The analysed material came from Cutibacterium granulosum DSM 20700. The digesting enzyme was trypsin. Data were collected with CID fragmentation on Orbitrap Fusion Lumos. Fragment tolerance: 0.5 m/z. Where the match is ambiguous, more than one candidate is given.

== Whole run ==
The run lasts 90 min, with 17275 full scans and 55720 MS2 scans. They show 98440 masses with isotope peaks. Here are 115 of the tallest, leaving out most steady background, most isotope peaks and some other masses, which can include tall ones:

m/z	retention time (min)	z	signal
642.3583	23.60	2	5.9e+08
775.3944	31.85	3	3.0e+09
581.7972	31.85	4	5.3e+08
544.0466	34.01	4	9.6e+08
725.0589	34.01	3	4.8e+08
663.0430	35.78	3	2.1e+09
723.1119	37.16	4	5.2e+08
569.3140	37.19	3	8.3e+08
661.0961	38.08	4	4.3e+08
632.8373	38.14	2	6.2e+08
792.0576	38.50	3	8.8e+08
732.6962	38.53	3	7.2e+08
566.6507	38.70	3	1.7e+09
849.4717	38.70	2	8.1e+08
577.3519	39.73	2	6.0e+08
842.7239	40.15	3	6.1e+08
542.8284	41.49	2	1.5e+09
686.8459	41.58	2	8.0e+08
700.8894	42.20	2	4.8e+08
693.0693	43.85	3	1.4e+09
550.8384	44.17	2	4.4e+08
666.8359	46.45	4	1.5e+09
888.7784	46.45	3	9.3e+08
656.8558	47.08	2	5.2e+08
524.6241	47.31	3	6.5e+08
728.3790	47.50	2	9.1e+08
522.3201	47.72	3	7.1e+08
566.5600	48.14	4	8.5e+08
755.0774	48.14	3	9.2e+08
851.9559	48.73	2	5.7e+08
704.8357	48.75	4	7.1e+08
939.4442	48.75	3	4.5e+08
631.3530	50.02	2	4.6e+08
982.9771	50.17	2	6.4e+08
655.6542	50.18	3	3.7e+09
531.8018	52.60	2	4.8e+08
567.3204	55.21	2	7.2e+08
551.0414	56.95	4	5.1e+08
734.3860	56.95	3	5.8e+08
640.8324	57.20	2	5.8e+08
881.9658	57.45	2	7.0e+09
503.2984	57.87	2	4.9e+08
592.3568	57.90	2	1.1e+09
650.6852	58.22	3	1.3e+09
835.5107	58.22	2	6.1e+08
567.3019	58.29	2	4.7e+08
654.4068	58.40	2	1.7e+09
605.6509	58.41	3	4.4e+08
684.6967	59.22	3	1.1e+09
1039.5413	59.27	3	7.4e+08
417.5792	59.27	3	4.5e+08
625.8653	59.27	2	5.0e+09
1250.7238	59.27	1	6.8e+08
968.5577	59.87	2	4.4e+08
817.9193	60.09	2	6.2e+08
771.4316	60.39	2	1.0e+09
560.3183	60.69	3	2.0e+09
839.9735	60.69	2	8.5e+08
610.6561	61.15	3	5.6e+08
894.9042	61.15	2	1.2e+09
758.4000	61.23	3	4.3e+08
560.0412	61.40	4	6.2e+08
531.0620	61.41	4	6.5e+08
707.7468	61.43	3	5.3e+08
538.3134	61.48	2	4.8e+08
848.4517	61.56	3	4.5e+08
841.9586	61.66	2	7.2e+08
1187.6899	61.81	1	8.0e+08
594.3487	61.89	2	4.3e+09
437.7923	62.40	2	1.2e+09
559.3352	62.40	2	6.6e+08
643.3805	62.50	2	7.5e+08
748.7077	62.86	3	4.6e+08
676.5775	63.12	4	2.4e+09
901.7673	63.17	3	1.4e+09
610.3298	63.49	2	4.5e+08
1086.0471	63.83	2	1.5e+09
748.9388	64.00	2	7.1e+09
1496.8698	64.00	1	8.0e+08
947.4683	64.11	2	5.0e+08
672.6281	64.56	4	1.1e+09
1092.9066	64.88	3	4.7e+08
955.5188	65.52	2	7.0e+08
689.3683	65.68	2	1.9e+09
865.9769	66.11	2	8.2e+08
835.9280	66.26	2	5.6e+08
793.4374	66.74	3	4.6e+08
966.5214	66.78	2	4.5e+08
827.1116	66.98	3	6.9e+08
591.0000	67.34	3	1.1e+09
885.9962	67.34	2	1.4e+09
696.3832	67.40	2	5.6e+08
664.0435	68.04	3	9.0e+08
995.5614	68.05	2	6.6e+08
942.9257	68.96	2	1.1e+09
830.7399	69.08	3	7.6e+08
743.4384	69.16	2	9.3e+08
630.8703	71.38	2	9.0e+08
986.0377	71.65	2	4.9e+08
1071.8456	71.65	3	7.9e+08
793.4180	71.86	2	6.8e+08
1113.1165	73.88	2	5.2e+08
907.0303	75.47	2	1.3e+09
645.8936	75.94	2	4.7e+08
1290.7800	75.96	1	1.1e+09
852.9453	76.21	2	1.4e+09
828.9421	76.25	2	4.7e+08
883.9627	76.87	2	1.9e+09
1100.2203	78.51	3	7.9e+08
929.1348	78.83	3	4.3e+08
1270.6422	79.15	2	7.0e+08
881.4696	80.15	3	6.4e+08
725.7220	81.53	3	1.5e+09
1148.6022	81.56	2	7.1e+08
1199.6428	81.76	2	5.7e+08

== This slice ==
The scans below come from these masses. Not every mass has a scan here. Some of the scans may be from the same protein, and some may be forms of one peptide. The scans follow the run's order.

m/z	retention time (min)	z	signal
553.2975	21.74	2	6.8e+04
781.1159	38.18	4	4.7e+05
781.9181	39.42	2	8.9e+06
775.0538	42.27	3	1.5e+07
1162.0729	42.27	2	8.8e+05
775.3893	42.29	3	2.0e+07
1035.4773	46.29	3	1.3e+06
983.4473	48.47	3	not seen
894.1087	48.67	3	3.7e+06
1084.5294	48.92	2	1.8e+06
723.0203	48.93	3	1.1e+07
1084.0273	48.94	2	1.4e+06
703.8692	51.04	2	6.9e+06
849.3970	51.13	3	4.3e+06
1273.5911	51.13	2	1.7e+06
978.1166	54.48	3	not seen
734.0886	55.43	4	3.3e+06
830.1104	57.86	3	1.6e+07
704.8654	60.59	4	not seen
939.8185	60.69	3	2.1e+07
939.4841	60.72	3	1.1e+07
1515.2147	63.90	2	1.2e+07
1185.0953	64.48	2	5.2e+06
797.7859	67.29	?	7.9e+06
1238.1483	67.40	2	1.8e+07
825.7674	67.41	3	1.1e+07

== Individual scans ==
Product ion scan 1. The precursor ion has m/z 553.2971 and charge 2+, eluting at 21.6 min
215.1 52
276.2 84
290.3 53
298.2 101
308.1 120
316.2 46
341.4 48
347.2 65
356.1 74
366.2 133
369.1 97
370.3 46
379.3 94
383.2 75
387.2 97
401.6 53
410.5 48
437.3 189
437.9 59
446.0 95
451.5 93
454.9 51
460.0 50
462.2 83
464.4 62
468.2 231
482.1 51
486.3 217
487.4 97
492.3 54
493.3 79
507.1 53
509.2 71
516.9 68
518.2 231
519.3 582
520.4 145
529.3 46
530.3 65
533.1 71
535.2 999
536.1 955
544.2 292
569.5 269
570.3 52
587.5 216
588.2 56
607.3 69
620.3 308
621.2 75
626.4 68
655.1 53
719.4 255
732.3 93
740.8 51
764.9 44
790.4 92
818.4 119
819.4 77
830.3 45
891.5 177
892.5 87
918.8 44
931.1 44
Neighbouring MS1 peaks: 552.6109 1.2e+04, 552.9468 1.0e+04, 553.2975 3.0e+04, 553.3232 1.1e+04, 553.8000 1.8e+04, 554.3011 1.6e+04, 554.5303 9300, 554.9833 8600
Peaks accounted for: 276.2 -> y2; 347.2 -> y3; 462.2 -> y4; 519.3 -> y5; 620.3 -> y6; 719.4 -> y7; 790.4 -> y8; 891.5 -> y9; 215.1 -> b2; 316.2 -> b3; 387.2 -> b4; 486.3 -> b5; 587.5 -> b6; 830.3 -> b9; 298.2 -> b3-H2O; 369.1 -> b4-H2O; 468.2 -> b5-H2O; 569.5 -> b6-H2O; 626.4 -> b7-H2O; 544.2 -> precursor-H2O^2; 520.4 -> y5 M+1; 621.2 -> y6 M+1; 892.5 -> y9 M+1
Sequence: LTTAVTGDATR, very strong
Protein: Sugar-binding protein (L860_09065, A0A9X5R356)

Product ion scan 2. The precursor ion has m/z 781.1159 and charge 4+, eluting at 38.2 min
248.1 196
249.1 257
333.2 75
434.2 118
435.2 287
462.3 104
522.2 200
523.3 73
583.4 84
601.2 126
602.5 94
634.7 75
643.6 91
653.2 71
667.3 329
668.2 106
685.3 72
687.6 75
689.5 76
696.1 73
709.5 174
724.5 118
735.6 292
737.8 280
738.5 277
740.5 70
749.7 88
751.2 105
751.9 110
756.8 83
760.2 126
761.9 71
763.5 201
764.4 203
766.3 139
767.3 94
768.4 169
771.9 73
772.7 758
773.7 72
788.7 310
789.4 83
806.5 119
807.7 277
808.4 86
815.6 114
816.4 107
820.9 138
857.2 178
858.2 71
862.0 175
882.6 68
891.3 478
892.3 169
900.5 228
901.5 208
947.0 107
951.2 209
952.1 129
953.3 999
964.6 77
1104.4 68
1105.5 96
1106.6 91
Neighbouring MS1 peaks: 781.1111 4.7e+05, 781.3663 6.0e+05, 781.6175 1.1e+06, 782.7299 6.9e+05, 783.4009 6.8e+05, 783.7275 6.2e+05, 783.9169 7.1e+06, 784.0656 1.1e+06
Peaks accounted for: 333.2 -> y3; 462.3 -> y4; 1105.5 -> y10; 709.5 -> y14^2; 737.8 -> y15^2; 788.7 -> y16^2; 857.2 -> y17^2; 951.2 -> y19^2; 735.6 -> y22^3; 807.7 -> y24^3; 862.0 -> y25^3; 740.5 -> b21^3; 248.1 -> b2-H2O; 249.1 -> b2-NH3; 434.2 -> b3-H2O; 435.2 -> b3-NH3; 522.2 -> b4-NH3; 685.3 -> b5-NH3; 1104.4 -> b9-H2O; 667.3 -> y20^3 or b19-H2O^3; 900.5 -> y18^2 or b7-H2O; 523.3 -> b4-NH3 M+1
Sequence: QHWSYTDGFVTSHTGPAGSTTIGRDETGR, very strong
Protein: Sugar-binding protein (L860_09065, A0A9X5R356)

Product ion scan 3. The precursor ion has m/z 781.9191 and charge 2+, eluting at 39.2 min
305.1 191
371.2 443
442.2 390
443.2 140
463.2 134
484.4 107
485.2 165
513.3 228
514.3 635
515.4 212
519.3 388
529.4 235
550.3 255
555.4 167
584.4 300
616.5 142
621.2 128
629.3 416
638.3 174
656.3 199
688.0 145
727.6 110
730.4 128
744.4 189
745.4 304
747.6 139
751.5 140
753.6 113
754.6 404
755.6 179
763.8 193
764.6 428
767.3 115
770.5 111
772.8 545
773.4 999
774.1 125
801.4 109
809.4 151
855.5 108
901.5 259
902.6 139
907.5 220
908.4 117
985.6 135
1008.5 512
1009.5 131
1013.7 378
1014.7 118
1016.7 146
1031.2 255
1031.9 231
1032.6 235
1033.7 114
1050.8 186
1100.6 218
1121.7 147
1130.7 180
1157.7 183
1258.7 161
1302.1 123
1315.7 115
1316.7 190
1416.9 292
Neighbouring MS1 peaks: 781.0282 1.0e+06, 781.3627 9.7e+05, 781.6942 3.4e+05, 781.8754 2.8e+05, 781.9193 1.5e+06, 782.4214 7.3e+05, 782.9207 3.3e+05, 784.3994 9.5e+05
Peaks accounted for: 305.1 -> y3; 463.2 -> y5; 550.3 -> y6; 809.4 -> y9; 513.3 -> b4; 584.4 -> b5; 754.6 -> b7; 855.5 -> b8; 1013.7 -> b10; 1100.6 -> b11; 1157.7 -> b12; 1258.7 -> b13; 1315.7 -> b14; 1416.9 -> b15; 1032.6 -> y12-H2O; 985.6 -> a10; 772.8 -> precursor-H2O^2; 755.6 -> b7 M+1; 1014.7 -> b10 M+1; 1033.7 -> y12-H2O M+1
Sequence: RGWLAGLTSASGTGTK, very strong
Protein: Sugar-binding protein (L860_09065, A0A9X5R356)

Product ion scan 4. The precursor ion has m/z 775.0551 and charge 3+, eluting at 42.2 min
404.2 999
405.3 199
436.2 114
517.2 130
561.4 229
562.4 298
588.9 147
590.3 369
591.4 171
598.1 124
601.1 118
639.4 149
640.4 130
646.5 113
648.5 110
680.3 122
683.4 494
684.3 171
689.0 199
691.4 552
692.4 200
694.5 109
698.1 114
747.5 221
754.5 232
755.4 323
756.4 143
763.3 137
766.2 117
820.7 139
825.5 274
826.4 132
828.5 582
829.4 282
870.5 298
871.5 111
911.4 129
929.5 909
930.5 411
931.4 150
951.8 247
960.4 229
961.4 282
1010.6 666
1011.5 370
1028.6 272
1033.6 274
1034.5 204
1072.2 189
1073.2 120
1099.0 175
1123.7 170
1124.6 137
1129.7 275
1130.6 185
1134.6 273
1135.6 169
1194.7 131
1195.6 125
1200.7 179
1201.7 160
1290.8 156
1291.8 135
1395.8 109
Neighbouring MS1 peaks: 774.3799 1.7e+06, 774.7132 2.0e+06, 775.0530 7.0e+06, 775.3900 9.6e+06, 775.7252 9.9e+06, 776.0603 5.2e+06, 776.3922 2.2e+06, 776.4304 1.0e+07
Peaks accounted for: 404.2 -> y4; 590.3 -> y6; 691.4 -> y7; 828.5 -> y8; 929.5 -> y9; 1028.6 -> y10; 1129.7 -> y11; 1200.7 -> y12; 601.1 -> y12^2; 683.4 -> b5; 754.5 -> b6; 825.5 -> b7; 1123.7 -> b10; 562.4 -> b10^2; 1194.7 -> b11; 598.1 -> b11^2; 698.1 -> b13^2; 588.9 -> b11-H2O^2; 639.4 -> b12-H2O^2; 689.0 -> b13-H2O^2; 648.5 -> b12^2 or y13-H2O^2; 960.4 -> b18^2 or y19^2; 1010.6 -> y20^2 or b9; 591.4 -> y6 M+1; 684.3 -> b5 M+1; 692.4 -> y7 M+1; 826.4 -> b7 M+1; 829.4 -> y8 M+1; 930.5 -> y9 M+1; 1124.6 -> b10 M+1; 1130.6 -> y11 M+1; 1201.7 -> y12 M+1
Sequence: RFTYDAAGQLATVTHTADGATR, very strong
Protein: Sugar-binding protein (L860_09065, A0A9X5R356)

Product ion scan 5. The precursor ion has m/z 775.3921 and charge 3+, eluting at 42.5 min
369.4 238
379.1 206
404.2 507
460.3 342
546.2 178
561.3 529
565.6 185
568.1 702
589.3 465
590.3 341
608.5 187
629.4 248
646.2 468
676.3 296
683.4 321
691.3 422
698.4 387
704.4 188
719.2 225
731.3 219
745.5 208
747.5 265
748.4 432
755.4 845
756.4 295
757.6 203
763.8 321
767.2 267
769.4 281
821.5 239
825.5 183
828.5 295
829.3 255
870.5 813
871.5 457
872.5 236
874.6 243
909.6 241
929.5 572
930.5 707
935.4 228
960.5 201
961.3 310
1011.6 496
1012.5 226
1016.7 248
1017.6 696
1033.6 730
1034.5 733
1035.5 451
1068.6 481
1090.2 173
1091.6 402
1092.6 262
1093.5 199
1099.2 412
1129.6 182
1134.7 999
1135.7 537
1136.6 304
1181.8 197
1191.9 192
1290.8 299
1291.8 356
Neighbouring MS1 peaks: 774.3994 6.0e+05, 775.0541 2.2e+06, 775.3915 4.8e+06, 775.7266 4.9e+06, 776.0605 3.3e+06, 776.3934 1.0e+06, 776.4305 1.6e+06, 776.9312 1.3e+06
Peaks accounted for: 404.2 -> y4; 691.3 -> y7; 828.5 -> y8; 929.5 -> y9; 1129.6 -> y11; 565.6 -> y11^2; 825.5 -> b7; 748.4 -> b14^2; 683.4 -> b5 or b20^3; 769.4 -> precursor-H2O^3
Sequence: RFTYDAAGQLATVTHTADGATR isolated at M+1, moderate; else RFTYDAAGQ(+0.98)LATVTHTADGATR, very weak
Either deamidation, or the instrument picked a heavier isotope.
Protein: Sugar-binding protein (L860_09065, A0A9X5R356)

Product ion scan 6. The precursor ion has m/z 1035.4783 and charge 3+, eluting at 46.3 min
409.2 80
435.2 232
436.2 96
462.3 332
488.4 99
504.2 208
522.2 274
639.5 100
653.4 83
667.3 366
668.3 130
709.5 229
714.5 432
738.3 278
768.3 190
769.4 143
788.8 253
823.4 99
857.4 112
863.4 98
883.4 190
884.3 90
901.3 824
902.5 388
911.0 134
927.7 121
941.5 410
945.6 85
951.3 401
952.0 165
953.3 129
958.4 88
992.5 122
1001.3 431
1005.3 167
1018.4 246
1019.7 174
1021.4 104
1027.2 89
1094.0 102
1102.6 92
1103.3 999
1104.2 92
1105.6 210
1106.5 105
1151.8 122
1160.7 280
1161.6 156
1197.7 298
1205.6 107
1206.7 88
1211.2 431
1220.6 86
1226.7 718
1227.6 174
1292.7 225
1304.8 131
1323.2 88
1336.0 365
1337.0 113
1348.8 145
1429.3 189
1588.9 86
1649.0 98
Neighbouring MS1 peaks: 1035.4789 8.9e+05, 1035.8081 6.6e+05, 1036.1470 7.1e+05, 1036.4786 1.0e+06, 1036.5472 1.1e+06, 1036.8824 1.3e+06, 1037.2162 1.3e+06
Against scan 2, the neutral mass is about 17.02 Da lighter. The peaks in common include that scan's y4, y10, y14^2, y15^2, y16^2, y17^2 and y19^2.
Peaks accounted for: 462.3 -> y4; 1105.6 -> y10; 709.5 -> y14^2; 738.3 -> y15^2; 788.8 -> y16^2; 857.4 -> y17^2; 951.3 -> y19^2; 1102.6 -> y22^2; 1336.0 -> y26^2; 435.2 -> b3; 522.2 -> b4; 901.3 -> b7; 958.4 -> b8; 653.4 -> b11^2; 504.2 -> b4-H2O; 768.3 -> b6-H2O; 883.4 -> b7-H2O; 902.5 -> b7 M+1; 1106.5 -> y10 M+1
Sequence: (-17.03)-QHWSYTDGFVTSHTGPAGSTTIGRDETGR, strong
Protein: Sugar-binding protein (L860_09065, A0A9X5R356)

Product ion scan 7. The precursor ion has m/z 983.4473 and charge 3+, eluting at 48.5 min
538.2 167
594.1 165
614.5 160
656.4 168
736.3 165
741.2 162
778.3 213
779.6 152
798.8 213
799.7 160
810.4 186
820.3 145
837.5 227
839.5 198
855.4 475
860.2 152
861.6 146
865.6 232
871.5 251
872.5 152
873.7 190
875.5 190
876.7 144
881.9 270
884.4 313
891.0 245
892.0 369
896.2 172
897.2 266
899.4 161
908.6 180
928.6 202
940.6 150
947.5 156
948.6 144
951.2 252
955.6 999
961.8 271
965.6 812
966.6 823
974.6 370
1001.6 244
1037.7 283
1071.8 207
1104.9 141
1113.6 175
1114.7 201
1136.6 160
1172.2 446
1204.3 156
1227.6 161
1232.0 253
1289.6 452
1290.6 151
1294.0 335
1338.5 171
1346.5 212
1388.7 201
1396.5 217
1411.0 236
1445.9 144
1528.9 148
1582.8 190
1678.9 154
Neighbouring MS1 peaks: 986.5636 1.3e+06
Peaks accounted for: 778.3 -> y7; 865.6 -> y8; 966.6 -> y9; 1289.6 -> y23^2; 1346.5 -> y24^2; 875.5 -> b9; 656.4 -> b13^2; 947.5 -> b17-H2O^2; 1037.7 -> y10 or y18^2
Sequence: GVTLN(+0.98)GM(+15.99)QGFTMGNYHWATSPSPHNAR, weak; else GVTLN(+0.98)GMQGFTM(+15.99)GNYHWATSPSPHNAR, very weak
Same sequence; the site is what is uncertain.
Protein: Sugar-binding protein (L860_09065, A0A9X5R356), if the peptide is right

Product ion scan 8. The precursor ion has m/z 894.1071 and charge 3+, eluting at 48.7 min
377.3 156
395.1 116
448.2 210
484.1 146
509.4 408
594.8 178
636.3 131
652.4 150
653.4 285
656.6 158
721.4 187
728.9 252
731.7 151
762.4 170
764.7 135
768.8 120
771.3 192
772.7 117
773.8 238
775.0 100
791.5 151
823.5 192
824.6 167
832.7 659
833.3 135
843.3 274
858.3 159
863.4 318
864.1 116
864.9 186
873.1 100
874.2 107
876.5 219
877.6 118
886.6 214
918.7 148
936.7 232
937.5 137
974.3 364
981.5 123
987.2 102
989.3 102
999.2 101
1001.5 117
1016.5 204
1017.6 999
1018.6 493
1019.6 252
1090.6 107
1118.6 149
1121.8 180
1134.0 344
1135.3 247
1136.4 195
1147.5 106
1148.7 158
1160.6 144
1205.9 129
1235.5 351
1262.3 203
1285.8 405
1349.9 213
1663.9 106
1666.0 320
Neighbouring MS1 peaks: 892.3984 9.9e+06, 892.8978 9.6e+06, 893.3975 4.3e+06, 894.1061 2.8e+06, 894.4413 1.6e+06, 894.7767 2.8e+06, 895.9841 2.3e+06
Peaks accounted for: 377.3 -> y3; 448.2 -> y4; 762.4 -> y7; 863.4 -> y8; 1017.6 -> y10; 509.4 -> y10^2; 873.1 -> y17^2; 823.5 -> b8; 936.7 -> b9; 1663.9 -> b16; 832.7 -> b16^2; 1018.6 -> y10 M+1
Sequence: GLLLTHTSLPVAESDEPGTGQEASDR, strong
Protein: Sugar-binding protein (L860_09065, A0A9X5R356)

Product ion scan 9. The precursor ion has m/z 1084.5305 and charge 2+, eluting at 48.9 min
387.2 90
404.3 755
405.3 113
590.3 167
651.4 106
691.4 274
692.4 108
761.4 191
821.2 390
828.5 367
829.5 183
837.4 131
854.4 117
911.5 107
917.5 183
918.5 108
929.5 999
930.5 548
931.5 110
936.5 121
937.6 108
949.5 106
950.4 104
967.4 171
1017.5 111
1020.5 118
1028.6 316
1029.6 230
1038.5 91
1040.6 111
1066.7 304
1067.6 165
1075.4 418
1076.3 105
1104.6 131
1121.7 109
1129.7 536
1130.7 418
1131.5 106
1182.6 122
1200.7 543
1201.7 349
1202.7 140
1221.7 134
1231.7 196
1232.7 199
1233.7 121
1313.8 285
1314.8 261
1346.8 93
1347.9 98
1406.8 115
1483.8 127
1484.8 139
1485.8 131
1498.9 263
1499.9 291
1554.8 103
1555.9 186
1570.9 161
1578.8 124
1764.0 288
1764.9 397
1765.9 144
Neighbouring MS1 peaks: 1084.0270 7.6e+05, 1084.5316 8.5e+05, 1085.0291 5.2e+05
Peaks accounted for: 404.3 -> y4; 590.3 -> y6; 691.4 -> y7; 828.5 -> y8; 929.5 -> y9; 1028.6 -> y10; 1129.7 -> y11; 1200.7 -> y12; 1313.8 -> y13; 1498.9 -> y15; 821.2 -> y17^2; 854.4 -> b8; 967.4 -> b9; 1038.5 -> b10; 1764.0 -> b17; 387.2 -> y4-NH3; 911.5 -> y9-H2O; 651.4 -> b6-H2O; 837.4 -> b8-NH3; 949.5 -> b9-H2O; 1020.5 -> b10-H2O; 1121.7 -> b11-H2O; 1221.7 -> b12-NH3; 1075.4 -> precursor-H2O^2; 405.3 -> y4 M+1; 692.4 -> y7 M+1; 829.5 -> y8 M+1; 930.5 -> y9 M+1; 1029.6 -> y10 M+1; 1130.7 -> y11 M+1; 1201.7 -> y12 M+1; 1314.8 -> y13 M+1; 1499.9 -> y15 M+1
Sequence: FTYDAAGQLATVTHTADGATR isolated at M+1, very strong
Protein: Sugar-binding protein (L860_09065, A0A9X5R356)

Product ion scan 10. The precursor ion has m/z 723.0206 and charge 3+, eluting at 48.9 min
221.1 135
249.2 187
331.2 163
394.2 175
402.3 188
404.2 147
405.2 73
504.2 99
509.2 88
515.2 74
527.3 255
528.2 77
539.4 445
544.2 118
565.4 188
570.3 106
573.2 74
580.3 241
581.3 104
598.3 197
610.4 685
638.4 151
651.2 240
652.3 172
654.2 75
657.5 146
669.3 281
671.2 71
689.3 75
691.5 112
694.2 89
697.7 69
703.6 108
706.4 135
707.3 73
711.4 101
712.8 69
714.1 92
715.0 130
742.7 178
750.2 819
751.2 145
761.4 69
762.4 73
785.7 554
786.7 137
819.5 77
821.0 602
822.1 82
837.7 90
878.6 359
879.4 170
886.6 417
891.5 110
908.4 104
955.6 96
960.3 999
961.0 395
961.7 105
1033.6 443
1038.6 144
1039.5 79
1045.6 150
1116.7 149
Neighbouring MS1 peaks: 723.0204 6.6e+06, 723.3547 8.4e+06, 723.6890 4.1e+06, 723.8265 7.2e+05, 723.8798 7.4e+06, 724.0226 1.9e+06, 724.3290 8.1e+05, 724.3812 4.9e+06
Relative to scan 4, the neutral mass is about 156.10 Da lighter. Recurring here: that scan's y4 and y7. Shifted by that mass: that scan's b5 to 527.3 (b4 here), b6 to 598.3 (b5 here), b7 to 669.3 (b6 here), b11 to 1038.6 (b10 here).
Peaks accounted for: 404.2 -> y4; 691.5 -> y7; 515.2 -> y10^2; 565.4 -> y11^2; 657.5 -> y13^2; 750.2 -> y15^2; 785.7 -> y16^2; 821.0 -> y17^2; 878.6 -> y18^2; 960.3 -> y19^2; 249.2 -> b2; 527.3 -> b4; 598.3 -> b5; 669.3 -> b6; 1038.6 -> b10; 573.2 -> y6-NH3; 394.2 -> b3-H2O; 509.2 -> b4-H2O; 651.2 -> b6-H2O; 221.1 -> a2; 570.3 -> b11^2 or a5; 580.3 -> b5-H2O or y18-H2O^3; 528.2 -> b4 M+1; 1039.5 -> b10 M+1
Sequence: FTYDAAGQLATVTHTADGATR, very strong
Protein: Sugar-binding protein (L860_09065, A0A9X5R356)

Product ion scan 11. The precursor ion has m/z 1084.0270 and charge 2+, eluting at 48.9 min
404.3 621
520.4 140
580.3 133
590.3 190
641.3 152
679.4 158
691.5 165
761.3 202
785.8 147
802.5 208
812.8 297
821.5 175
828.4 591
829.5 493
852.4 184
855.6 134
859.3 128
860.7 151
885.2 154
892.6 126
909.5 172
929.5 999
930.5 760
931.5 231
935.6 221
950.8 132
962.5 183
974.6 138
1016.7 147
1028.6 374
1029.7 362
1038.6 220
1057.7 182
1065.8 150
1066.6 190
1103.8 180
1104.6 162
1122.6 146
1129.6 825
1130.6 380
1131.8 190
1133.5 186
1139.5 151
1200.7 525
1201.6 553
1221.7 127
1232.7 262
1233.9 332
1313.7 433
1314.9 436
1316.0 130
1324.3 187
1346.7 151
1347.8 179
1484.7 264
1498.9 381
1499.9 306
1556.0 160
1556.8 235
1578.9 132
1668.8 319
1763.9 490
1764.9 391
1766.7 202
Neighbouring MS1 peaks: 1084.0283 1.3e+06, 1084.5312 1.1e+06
The same neutral mass as scan 10, in a different charge state and at about the same time. Shared peaks include scan 10's b10, y4 and y7.
Peaks accounted for: 404.3 -> y4; 590.3 -> y6; 691.5 -> y7; 828.4 -> y8; 929.5 -> y9; 1028.6 -> y10; 1129.6 -> y11; 1200.7 -> y12; 1313.7 -> y13; 1498.9 -> y15; 1038.6 -> b10; 1139.5 -> b11; 1763.9 -> b17; 580.3 -> b5-H2O; 1122.6 -> b11-NH3; 1221.7 -> b12-NH3; 641.3 -> a6; 930.5 -> y9 M+1; 1130.6 -> y11 M+1; 1499.9 -> y15 M+1; 1764.9 -> b17 M+1
Sequence: FTYDAAGQLATVTHTADGATR, very strong
Protein: Sugar-binding protein (L860_09065, A0A9X5R356)

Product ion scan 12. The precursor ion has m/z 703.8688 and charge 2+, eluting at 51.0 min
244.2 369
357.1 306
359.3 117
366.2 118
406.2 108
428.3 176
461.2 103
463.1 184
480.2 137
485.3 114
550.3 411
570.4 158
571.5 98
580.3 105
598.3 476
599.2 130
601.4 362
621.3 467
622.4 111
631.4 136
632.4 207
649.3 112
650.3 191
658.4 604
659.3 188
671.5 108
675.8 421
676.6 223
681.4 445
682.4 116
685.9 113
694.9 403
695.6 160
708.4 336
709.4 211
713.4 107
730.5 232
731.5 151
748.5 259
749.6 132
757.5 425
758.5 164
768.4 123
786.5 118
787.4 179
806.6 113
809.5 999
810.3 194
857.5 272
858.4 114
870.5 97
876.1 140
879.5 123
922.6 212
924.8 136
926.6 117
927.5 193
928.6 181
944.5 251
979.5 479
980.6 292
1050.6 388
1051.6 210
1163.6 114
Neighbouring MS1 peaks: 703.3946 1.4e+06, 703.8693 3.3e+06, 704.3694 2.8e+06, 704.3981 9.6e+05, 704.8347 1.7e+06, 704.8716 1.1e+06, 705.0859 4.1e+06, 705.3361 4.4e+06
Relative to scan 3, the neutral mass is about 156.10 Da lighter. The peaks in common include that scan's y5, y6 and y9. Shifted by that mass: scan 3's b4 to 357.1 (b3 here), b5 to 428.3 (b4 here), b7 to 598.3 (b6 here), b10 to 857.5 (b9 here), b11 to 944.5 (b10 here).
Peaks accounted for: 406.2 -> y4; 463.1 -> y5; 550.3 -> y6; 621.3 -> y7; 708.4 -> y8; 809.5 -> y9; 922.6 -> y10; 979.5 -> y11; 1050.6 -> y12; 1163.6 -> y13; 675.8 -> y14^2; 244.2 -> b2; 357.1 -> b3; 428.3 -> b4; 485.3 -> b5; 598.3 -> b6; 786.5 -> b8; 857.5 -> b9; 944.5 -> b10; 580.3 -> b6-H2O; 681.4 -> b7-H2O; 768.4 -> b8-H2O; 570.4 -> a6; 694.9 -> precursor-H2O^2; 599.2 -> b6 M+1; 622.4 -> y7 M+1; 682.4 -> b7-H2O M+1; 810.3 -> y9 M+1; 858.4 -> b9 M+1; 980.6 -> y11 M+1; 1051.6 -> y12 M+1
Sequence: GWLAGLTSASGTGTK, very strong
Protein: Sugar-binding protein (L860_09065, A0A9X5R356)

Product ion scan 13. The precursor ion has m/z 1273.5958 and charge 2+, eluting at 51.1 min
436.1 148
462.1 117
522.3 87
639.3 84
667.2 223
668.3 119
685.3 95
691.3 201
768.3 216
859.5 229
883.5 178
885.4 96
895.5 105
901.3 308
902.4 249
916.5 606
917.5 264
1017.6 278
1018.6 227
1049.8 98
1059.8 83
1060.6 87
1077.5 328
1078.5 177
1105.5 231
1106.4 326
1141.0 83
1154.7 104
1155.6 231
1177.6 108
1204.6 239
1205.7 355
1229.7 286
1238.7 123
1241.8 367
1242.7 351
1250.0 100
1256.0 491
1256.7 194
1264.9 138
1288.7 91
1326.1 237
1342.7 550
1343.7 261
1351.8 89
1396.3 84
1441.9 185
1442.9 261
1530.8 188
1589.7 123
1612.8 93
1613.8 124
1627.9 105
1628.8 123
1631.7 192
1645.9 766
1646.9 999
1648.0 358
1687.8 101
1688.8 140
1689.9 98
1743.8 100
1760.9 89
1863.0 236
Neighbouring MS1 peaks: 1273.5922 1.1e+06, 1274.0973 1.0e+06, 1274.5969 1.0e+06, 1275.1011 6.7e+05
Peaks accounted for: 859.5 -> y9; 916.5 -> y10; 1017.6 -> y11; 1154.7 -> y12; 1241.8 -> y13; 1342.7 -> y14; 1441.9 -> y15; 1645.9 -> y17; 1760.9 -> y18; 522.3 -> b4; 685.3 -> b5; 901.3 -> b7; 1105.5 -> b9; 1204.6 -> b10; 1687.8 -> b15; 1627.9 -> y17-H2O; 768.3 -> b6-H2O; 883.5 -> b7-H2O; 1288.7 -> b11-NH3; 1612.8 -> b14-H2O; 1613.8 -> b14-NH3; 1077.5 -> a9; 1264.9 -> precursor-H2O^2; 917.5 -> y10 M+1; 1018.6 -> y11 M+1; 1242.7 -> y13 M+1; 1343.7 -> y14 M+1
Sequence: (-17.03)-QHWSYTDGFVTSHTGPAGSTTIGR, very strong
Protein: Sugar-binding protein (L860_09065, A0A9X5R356)

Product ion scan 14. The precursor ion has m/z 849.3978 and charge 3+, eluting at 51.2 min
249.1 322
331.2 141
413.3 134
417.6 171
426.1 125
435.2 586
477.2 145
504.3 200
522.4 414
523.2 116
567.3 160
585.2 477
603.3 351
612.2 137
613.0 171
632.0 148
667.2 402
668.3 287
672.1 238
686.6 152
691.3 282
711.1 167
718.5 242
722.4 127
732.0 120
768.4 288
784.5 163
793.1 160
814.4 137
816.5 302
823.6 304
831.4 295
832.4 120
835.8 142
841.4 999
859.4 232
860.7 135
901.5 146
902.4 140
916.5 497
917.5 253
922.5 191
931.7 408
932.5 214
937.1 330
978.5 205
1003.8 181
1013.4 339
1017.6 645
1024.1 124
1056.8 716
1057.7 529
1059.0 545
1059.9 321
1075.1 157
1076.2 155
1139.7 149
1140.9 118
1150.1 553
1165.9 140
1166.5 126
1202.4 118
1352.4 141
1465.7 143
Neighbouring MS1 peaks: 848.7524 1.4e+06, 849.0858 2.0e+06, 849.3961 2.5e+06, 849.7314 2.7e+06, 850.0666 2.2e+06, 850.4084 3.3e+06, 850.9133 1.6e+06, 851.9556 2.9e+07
Same neutral mass as scan 13, at another charge and at about the same time. Shared peaks include scan 13's b4, b7, y9, y10 and y11.
Peaks accounted for: 859.4 -> y9; 916.5 -> y10; 1017.6 -> y11; 672.1 -> y14^2; 823.6 -> y17^2; 931.7 -> y19^2; 1013.4 -> y20^2; 1056.8 -> y21^2; 249.1 -> b2; 435.2 -> b3; 522.4 -> b4; 901.5 -> b7; 814.4 -> y17-H2O^2; 922.5 -> y19-H2O^2; 504.3 -> b4-H2O; 768.4 -> b6-H2O; 523.2 -> b4 M+1; 917.5 -> y10 M+1
Sequence: (-17.03)-QHWSYTDGFVTSHTGPAGSTTIGR, strong
Protein: Sugar-binding protein (L860_09065, A0A9X5R356)

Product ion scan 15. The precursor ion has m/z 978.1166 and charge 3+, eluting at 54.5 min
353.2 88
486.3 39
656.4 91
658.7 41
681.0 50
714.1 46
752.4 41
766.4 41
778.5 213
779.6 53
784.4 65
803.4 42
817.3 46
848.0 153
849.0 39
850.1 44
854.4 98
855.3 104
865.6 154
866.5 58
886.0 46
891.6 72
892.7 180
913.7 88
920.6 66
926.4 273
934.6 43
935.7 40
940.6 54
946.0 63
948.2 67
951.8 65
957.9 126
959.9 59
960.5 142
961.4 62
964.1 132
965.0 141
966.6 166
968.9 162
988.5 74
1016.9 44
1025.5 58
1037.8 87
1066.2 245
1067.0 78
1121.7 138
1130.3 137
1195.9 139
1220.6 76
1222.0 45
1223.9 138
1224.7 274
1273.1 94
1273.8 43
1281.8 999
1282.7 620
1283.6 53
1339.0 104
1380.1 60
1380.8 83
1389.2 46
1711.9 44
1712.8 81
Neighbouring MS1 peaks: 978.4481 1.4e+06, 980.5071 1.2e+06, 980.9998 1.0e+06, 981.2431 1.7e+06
Peaks accounted for: 778.5 -> y7; 865.6 -> y8; 966.6 -> y9; 1223.9 -> y11; 681.0 -> y12^2; 848.0 -> y15^2; 913.7 -> y16^2; 964.1 -> y17^2; 1066.2 -> y19^2; 1224.7 -> y22^2; 1281.8 -> y23^2; 892.7 -> y24^3; 926.4 -> y25^3; 1121.7 -> y20-H2O^2; 353.2 -> b4-H2O; 656.4 -> b7-NH3; 784.4 -> b8-H2O; 988.5 -> b10-H2O; 1220.6 -> b12-H2O; 1025.5 -> b19-H2O^2; 1037.8 -> y10 or y18^2; 779.6 -> y7 M+1; 866.5 -> y8 M+1
Sequence: GVTLNGMQ(+0.98)GFTMGNYHWATSPSPHNAR, very weak; else GVTLN(+0.98)GMQGFTMGNYHWATSPSPHNAR, very weak; else GVTLNGMQGFTMGN(+0.98)YHWATSPSPHNAR, very weak
Same sequence; the site is what is uncertain.
Protein: Sugar-binding protein (L860_09065, A0A9X5R356), if the peptide is right

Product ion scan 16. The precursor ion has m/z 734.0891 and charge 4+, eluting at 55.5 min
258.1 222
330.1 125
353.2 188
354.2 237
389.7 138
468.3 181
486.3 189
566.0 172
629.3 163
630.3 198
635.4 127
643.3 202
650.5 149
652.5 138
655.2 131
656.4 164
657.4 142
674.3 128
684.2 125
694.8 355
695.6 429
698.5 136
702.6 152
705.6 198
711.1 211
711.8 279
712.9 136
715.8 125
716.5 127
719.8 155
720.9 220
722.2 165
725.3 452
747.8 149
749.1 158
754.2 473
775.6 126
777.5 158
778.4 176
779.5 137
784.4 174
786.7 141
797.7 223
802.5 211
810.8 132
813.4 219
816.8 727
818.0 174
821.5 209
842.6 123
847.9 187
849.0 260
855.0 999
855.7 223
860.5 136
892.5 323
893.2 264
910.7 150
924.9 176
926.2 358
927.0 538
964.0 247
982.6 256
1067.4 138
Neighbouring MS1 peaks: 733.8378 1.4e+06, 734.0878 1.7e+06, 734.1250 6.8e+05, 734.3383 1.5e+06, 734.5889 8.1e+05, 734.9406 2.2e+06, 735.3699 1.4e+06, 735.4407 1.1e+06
Peaks accounted for: 778.4 -> y7; 847.9 -> y15^2; 964.0 -> y17^2; 816.8 -> y22^3; 892.5 -> y24^3; 926.2 -> y25^3; 258.1 -> b3; 486.3 -> b5; 674.3 -> b7; 802.5 -> b8; 855.7 -> b16^2; 353.2 -> b4-H2O; 468.3 -> b5-H2O; 656.4 -> b7-H2O; 784.4 -> b8-H2O
Sequence: GVTLN(+0.98)GMQGFTMGNYHWATSPSPHNAR isolated at M+1, moderate
Protein: Sugar-binding protein (L860_09065, A0A9X5R356), if the peptide is right

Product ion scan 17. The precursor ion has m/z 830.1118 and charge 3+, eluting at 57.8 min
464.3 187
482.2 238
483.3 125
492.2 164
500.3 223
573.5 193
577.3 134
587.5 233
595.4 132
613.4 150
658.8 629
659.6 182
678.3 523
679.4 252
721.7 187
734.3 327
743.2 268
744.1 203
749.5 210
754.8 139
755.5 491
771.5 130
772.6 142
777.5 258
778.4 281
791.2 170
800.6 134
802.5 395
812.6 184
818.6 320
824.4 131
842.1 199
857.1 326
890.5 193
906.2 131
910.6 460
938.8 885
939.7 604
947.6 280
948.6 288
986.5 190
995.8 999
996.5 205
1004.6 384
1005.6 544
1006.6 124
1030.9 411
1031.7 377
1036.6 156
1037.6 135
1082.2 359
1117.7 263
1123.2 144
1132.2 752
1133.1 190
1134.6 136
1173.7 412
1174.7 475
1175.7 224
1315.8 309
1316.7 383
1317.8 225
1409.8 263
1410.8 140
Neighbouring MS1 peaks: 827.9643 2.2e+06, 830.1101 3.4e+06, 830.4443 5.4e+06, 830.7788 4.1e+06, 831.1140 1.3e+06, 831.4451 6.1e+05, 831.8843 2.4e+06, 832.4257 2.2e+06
Peaks accounted for: 492.2 -> y4; 678.3 -> y5; 777.5 -> y6; 890.5 -> y7; 947.6 -> y8; 1004.6 -> y9; 1117.7 -> y10; 1315.8 -> y12; 658.8 -> y12^2; 938.8 -> y18^2; 1030.9 -> y20^2; 754.8 -> y22^3; 500.3 -> b5; 613.4 -> b6; 1036.6 -> b11; 1173.7 -> b12; 587.5 -> b12^2; 743.2 -> b15^2; 771.5 -> b16^2; 906.2 -> b19^2; 595.4 -> b6-H2O; 791.2 -> y15^2 or b17-H2O^2; 824.4 -> precursor-H2O^3; 679.4 -> y5 M+1
Sequence: LLTTALGHTGAHPTLGGLVWMGER, very strong
Protein: Sugar-binding protein (L860_09065, A0A9X5R356)

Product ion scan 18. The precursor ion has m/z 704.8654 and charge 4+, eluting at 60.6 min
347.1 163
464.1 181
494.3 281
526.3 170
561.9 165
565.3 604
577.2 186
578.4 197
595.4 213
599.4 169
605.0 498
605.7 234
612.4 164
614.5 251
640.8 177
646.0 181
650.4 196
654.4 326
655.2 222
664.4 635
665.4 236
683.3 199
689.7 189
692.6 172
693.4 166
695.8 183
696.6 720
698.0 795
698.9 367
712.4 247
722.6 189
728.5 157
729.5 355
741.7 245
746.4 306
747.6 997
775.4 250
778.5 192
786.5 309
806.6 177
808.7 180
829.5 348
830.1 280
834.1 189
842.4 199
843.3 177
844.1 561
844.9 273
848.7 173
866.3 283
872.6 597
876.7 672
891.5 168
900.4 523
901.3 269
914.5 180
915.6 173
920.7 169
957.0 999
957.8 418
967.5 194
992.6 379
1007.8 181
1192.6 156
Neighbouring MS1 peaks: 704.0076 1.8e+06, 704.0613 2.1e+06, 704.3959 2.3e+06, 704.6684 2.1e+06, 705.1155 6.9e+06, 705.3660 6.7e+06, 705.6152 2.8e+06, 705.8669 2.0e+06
Peaks accounted for: 526.3 -> y4; 605.0 -> y11^2; 654.4 -> y12^2; 698.0 -> y13^2; 747.6 -> y14^2; 565.3 -> y16^3; 741.7 -> y21^3; 775.4 -> y22^3; 829.5 -> y23^3; 494.3 -> b4; 595.4 -> b5; 967.5 -> b8; 577.2 -> b5-H2O; 746.4 -> b14-H2O^2
Sequence: TTQYTWDAVGSLVSVGRPDGTVLTHR, strong
Protein: Sugar-binding protein (L860_09065, A0A9X5R356)

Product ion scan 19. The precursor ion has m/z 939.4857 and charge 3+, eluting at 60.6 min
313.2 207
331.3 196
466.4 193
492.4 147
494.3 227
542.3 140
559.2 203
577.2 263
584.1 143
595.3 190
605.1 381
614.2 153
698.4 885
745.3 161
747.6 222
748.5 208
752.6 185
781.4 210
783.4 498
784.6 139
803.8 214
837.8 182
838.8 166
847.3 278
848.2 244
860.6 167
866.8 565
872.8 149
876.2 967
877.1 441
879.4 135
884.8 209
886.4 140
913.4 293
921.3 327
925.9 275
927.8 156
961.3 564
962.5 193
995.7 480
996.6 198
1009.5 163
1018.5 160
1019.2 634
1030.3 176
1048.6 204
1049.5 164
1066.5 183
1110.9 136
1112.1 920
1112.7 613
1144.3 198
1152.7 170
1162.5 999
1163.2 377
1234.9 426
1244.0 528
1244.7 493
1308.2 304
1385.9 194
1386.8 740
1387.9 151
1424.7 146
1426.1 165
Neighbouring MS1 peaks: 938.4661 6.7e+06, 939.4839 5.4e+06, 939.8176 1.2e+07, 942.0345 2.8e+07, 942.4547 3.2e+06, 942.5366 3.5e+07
Same neutral mass as scan 18, at another charge and at about the same time. Recurring here: scan 18's b4, b5, y11^2 and y14^2.
Peaks accounted for: 783.4 -> y7; 995.7 -> y9; 605.1 -> y11^2; 747.6 -> y14^2; 876.2 -> y17^2; 925.9 -> y18^2; 961.3 -> y19^2; 1018.5 -> y20^2; 1162.5 -> y22^2; 1244.0 -> y23^2; 331.3 -> b3; 494.3 -> b4; 595.3 -> b5; 781.4 -> b6; 1066.5 -> b9; 879.4 -> b7-NH3; 1048.6 -> b9-H2O; 313.2 -> b3-H2O or y5^2; 784.6 -> y7 M+1; 996.6 -> y9 M+1; 1049.5 -> b9-H2O M+1
Sequence: TTQYTWDAVGSLVSVGRPDGTVLTHR, very strong
Protein: Sugar-binding protein (L860_09065, A0A9X5R356)

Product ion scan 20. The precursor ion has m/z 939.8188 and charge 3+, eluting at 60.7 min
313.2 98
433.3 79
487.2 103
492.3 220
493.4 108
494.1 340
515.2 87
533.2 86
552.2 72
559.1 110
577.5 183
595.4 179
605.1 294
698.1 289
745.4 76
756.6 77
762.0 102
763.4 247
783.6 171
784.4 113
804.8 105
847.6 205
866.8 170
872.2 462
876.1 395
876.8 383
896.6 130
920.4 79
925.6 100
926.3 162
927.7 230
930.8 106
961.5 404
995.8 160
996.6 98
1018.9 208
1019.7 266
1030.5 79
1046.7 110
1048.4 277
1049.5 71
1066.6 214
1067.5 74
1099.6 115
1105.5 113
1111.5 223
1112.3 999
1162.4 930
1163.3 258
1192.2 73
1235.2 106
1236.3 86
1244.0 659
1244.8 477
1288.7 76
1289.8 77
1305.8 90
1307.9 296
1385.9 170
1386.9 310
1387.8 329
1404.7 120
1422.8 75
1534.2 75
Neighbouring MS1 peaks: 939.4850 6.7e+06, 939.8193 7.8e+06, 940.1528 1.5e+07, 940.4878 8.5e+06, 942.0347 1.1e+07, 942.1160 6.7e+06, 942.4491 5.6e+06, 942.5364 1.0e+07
Peaks accounted for: 783.6 -> y7; 995.8 -> y9; 605.1 -> y11^2; 698.1 -> y13^2; 847.6 -> y16^2; 876.1 -> y17^2; 925.6 -> y18^2; 961.5 -> y19^2; 1018.9 -> y20^2; 1111.5 -> y21^2; 1162.4 -> y22^2; 1244.0 -> y23^2; 872.2 -> y24^3; 494.1 -> b4; 595.4 -> b5; 896.6 -> b7; 1066.6 -> b9; 1422.8 -> b13; 1289.8 -> y12-H2O; 577.5 -> b5-H2O; 763.4 -> b6-H2O; 1048.4 -> b9-H2O; 1105.5 -> b10-H2O; 1305.8 -> b12-H2O; 313.2 -> b3-H2O or y5^2; 1307.9 -> y12 or y24^2; 784.4 -> y7 M+1; 1067.5 -> b9 M+1
Sequence: TTQYTWDAVGSLVSVGRPDGTVLTHR isolated at M+1, very strong
Protein: Sugar-binding protein (L860_09065, A0A9X5R356)

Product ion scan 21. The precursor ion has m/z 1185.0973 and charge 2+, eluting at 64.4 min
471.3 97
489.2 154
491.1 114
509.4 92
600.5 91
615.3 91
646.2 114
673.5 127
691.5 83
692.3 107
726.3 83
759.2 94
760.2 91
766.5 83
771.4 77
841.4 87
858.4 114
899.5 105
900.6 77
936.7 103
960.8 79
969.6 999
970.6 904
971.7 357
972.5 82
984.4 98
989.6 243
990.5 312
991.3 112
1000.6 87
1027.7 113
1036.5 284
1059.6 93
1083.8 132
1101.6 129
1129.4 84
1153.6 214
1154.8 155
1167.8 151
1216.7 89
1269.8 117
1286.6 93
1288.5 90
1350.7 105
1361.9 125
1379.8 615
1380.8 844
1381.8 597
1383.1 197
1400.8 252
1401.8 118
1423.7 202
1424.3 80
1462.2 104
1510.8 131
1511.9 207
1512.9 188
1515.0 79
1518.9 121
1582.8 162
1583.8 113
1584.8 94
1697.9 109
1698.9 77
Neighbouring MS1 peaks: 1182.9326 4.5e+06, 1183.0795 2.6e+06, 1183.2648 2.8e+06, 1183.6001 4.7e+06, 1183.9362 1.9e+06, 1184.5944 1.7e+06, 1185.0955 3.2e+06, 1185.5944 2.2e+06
Peaks accounted for: 969.6 -> y9; 1153.6 -> y11; 1379.8 -> y13; 1510.8 -> y14; 509.4 -> b5; 989.6 -> b9; 1286.6 -> b12; 841.4 -> b8-NH3
Sequence: IGQPIYDAMPEAIPLGHFDGAR isolated at M+1, strong
Protein: Sugar-binding protein (L860_09065, A0A9X5R356)

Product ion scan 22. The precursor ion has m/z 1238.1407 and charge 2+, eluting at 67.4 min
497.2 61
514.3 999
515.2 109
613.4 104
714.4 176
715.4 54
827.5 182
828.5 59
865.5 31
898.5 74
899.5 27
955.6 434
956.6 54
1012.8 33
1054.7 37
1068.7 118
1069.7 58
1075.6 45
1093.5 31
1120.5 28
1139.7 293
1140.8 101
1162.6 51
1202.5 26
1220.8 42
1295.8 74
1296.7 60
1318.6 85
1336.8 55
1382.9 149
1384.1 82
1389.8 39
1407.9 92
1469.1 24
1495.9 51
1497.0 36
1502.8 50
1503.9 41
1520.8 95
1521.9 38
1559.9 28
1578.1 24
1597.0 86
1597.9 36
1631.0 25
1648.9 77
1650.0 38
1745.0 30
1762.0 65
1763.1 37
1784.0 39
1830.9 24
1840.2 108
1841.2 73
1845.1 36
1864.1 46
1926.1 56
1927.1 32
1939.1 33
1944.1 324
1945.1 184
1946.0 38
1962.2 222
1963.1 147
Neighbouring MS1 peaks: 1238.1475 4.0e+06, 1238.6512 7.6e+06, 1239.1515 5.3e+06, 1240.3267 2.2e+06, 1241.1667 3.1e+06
Peaks accounted for: 514.3 -> y5; 613.4 -> y6; 714.4 -> y7; 827.5 -> y8; 898.5 -> y9; 955.6 -> y10; 1068.7 -> y11; 1139.7 -> y12; 1295.8 -> y14; 1382.9 -> y15; 1495.9 -> y16; 1597.0 -> y17; 1840.2 -> y20; 1939.1 -> y21; 1093.5 -> b11; 1336.8 -> b14; 1407.9 -> b15; 1520.8 -> b16; 1648.9 -> b18; 1762.0 -> b19; 1962.2 -> b21; 497.2 -> y5-NH3; 1220.8 -> y13-H2O; 1075.6 -> b11-H2O; 1162.6 -> b12-H2O; 1318.6 -> b14-H2O; 1389.8 -> b15-H2O; 1502.8 -> b16-H2O; 1559.9 -> b17-H2O; 1631.0 -> b18-H2O; 1745.0 -> b19-NH3; 1845.1 -> b20-H2O; 1944.1 -> b21-H2O; 515.2 -> y5 M+1; 715.4 -> y7 M+1; 828.5 -> y8 M+1; 899.5 -> y9 M+1; 956.6 -> y10 M+1; 1069.7 -> y11 M+1; 1140.8 -> y12 M+1; 1296.7 -> y14 M+1; 1384.1 -> y15 M+1; 1497.0 -> y16 M+1; 1521.9 -> b16 M+1; 1597.9 -> y17 M+1; 1650.0 -> b18 M+1; 1763.1 -> b19 M+1; 1841.2 -> y20 M+1; 1963.1 -> b21 M+1
Sequence: SYASQVGGETLSGVALGALTVPAGNR, strong
Protein: Sugar-binding protein (L860_09065, A0A9X5R356)

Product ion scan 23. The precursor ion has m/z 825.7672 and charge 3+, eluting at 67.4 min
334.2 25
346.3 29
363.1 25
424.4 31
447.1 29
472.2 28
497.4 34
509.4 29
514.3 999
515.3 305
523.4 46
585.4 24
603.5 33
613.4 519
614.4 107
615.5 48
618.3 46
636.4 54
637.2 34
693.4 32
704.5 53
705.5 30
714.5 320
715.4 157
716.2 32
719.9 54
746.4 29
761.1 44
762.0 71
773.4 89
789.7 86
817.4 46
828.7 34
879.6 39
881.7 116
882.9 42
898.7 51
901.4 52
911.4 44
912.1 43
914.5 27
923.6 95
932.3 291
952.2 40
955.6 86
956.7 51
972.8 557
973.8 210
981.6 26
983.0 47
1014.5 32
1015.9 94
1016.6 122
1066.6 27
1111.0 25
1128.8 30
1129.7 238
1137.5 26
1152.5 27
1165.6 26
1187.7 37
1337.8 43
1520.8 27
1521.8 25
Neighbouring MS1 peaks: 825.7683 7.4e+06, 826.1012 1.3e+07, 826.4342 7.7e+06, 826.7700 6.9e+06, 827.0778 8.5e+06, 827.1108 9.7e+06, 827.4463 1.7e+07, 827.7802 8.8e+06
Same neutral mass as scan 22, at another charge and at about the same time. Recurring here: that scan's b16, y5, y6, y7, y9 and y10.
Peaks accounted for: 346.3 -> y3; 514.3 -> y5; 613.4 -> y6; 714.5 -> y7; 898.7 -> y9; 955.6 -> y10; 636.4 -> b6; 693.4 -> b7; 704.5 -> b15^2; 1520.8 -> b16; 761.1 -> b16^2; 789.7 -> b17^2; 881.7 -> b19^2; 932.3 -> b20^2; 981.6 -> b21^2; 497.4 -> y5-NH3; 972.8 -> b21-H2O^2; 515.3 -> y5 M+1; 614.4 -> y6 M+1; 715.4 -> y7 M+1; 956.7 -> y10 M+1; 1521.8 -> b16 M+1
Sequence: SYASQVGGETLSGVALGALTVPAGNR, strong
Protein: Sugar-binding protein (L860_09065, A0A9X5R356)

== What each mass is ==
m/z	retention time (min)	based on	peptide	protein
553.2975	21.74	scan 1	LTTAVTGDATR	Sugar-binding protein (A0A9X5R356)
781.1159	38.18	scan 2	QHWSYTDGFVTSHTGPAGSTTIGRDETGR	Sugar-binding protein (A0A9X5R356)
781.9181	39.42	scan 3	RGWLAGLTSASGTGTK	Sugar-binding protein (A0A9X5R356)
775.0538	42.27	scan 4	RFTYDAAGQLATVTHTADGATR	Sugar-binding protein (A0A9X5R356)
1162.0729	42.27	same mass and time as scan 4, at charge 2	RFTYDAAGQLATVTHTADGATR	Sugar-binding protein (A0A9X5R356)
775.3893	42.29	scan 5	RFTYDAAGQLATVTHTADGATR isolated at M+1 (uncertain)	Sugar-binding protein (A0A9X5R356)
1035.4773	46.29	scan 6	(-17.03)-QHWSYTDGFVTSHTGPAGSTTIGRDETGR	Sugar-binding protein (A0A9X5R356)
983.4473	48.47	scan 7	GVTLN(+0.98)GM(+15.99)QGFTMGNYHWATSPSPHNAR (uncertain)	Sugar-binding protein (A0A9X5R356), if the peptide is right
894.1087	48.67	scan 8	GLLLTHTSLPVAESDEPGTGQEASDR	Sugar-binding protein (A0A9X5R356)
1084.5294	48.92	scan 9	FTYDAAGQLATVTHTADGATR isolated at M+1	Sugar-binding protein (A0A9X5R356)
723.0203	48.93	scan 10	FTYDAAGQLATVTHTADGATR	Sugar-binding protein (A0A9X5R356)
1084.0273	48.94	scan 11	FTYDAAGQLATVTHTADGATR	Sugar-binding protein (A0A9X5R356)
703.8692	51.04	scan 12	GWLAGLTSASGTGTK	Sugar-binding protein (A0A9X5R356)
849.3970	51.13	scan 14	(-17.03)-QHWSYTDGFVTSHTGPAGSTTIGR	Sugar-binding protein (A0A9X5R356)
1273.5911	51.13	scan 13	(-17.03)-QHWSYTDGFVTSHTGPAGSTTIGR	Sugar-binding protein (A0A9X5R356)
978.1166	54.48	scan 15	GVTLNGMQ(+0.98)GFTMGNYHWATSPSPHNAR (only a guess)	Sugar-binding protein (A0A9X5R356), if the peptide is right
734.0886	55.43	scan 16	GVTLN(+0.98)GMQGFTMGNYHWATSPSPHNAR isolated at M+1 (uncertain)	Sugar-binding protein (A0A9X5R356), if the peptide is right
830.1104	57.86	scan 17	LLTTALGHTGAHPTLGGLVWMGER	Sugar-binding protein (A0A9X5R356)
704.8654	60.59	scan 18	TTQYTWDAVGSLVSVGRPDGTVLTHR	Sugar-binding protein (A0A9X5R356)
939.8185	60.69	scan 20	TTQYTWDAVGSLVSVGRPDGTVLTHR isolated at M+1	Sugar-binding protein (A0A9X5R356)
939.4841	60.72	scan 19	TTQYTWDAVGSLVSVGRPDGTVLTHR	Sugar-binding protein (A0A9X5R356)
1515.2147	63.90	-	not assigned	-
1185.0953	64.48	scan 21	IGQPIYDAMPEAIPLGHFDGAR isolated at M+1	Sugar-binding protein (A0A9X5R356)
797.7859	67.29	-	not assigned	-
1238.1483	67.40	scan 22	SYASQVGGETLSGVALGALTVPAGNR	Sugar-binding protein (A0A9X5R356)
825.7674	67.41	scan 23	SYASQVGGETLSGVALGALTVPAGNR	Sugar-binding protein (A0A9X5R356)

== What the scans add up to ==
- Scans 1, 2, 3, 4, 5, 6, 8, 9, 10, 11, 12, 13, 14, 17, 18, 19, 20, 21, 22 and 23: 12 peptides of Sugar-binding protein (L860_09065, A0A9X5R356). These scans cover residues 1085-1110, 1158-1183, 1253-1281, 1323-1355, 1384-1399, 1477-1500 and 1680-1727 of its 1868 residues. Scans 7, 15 and 16 may belong here too.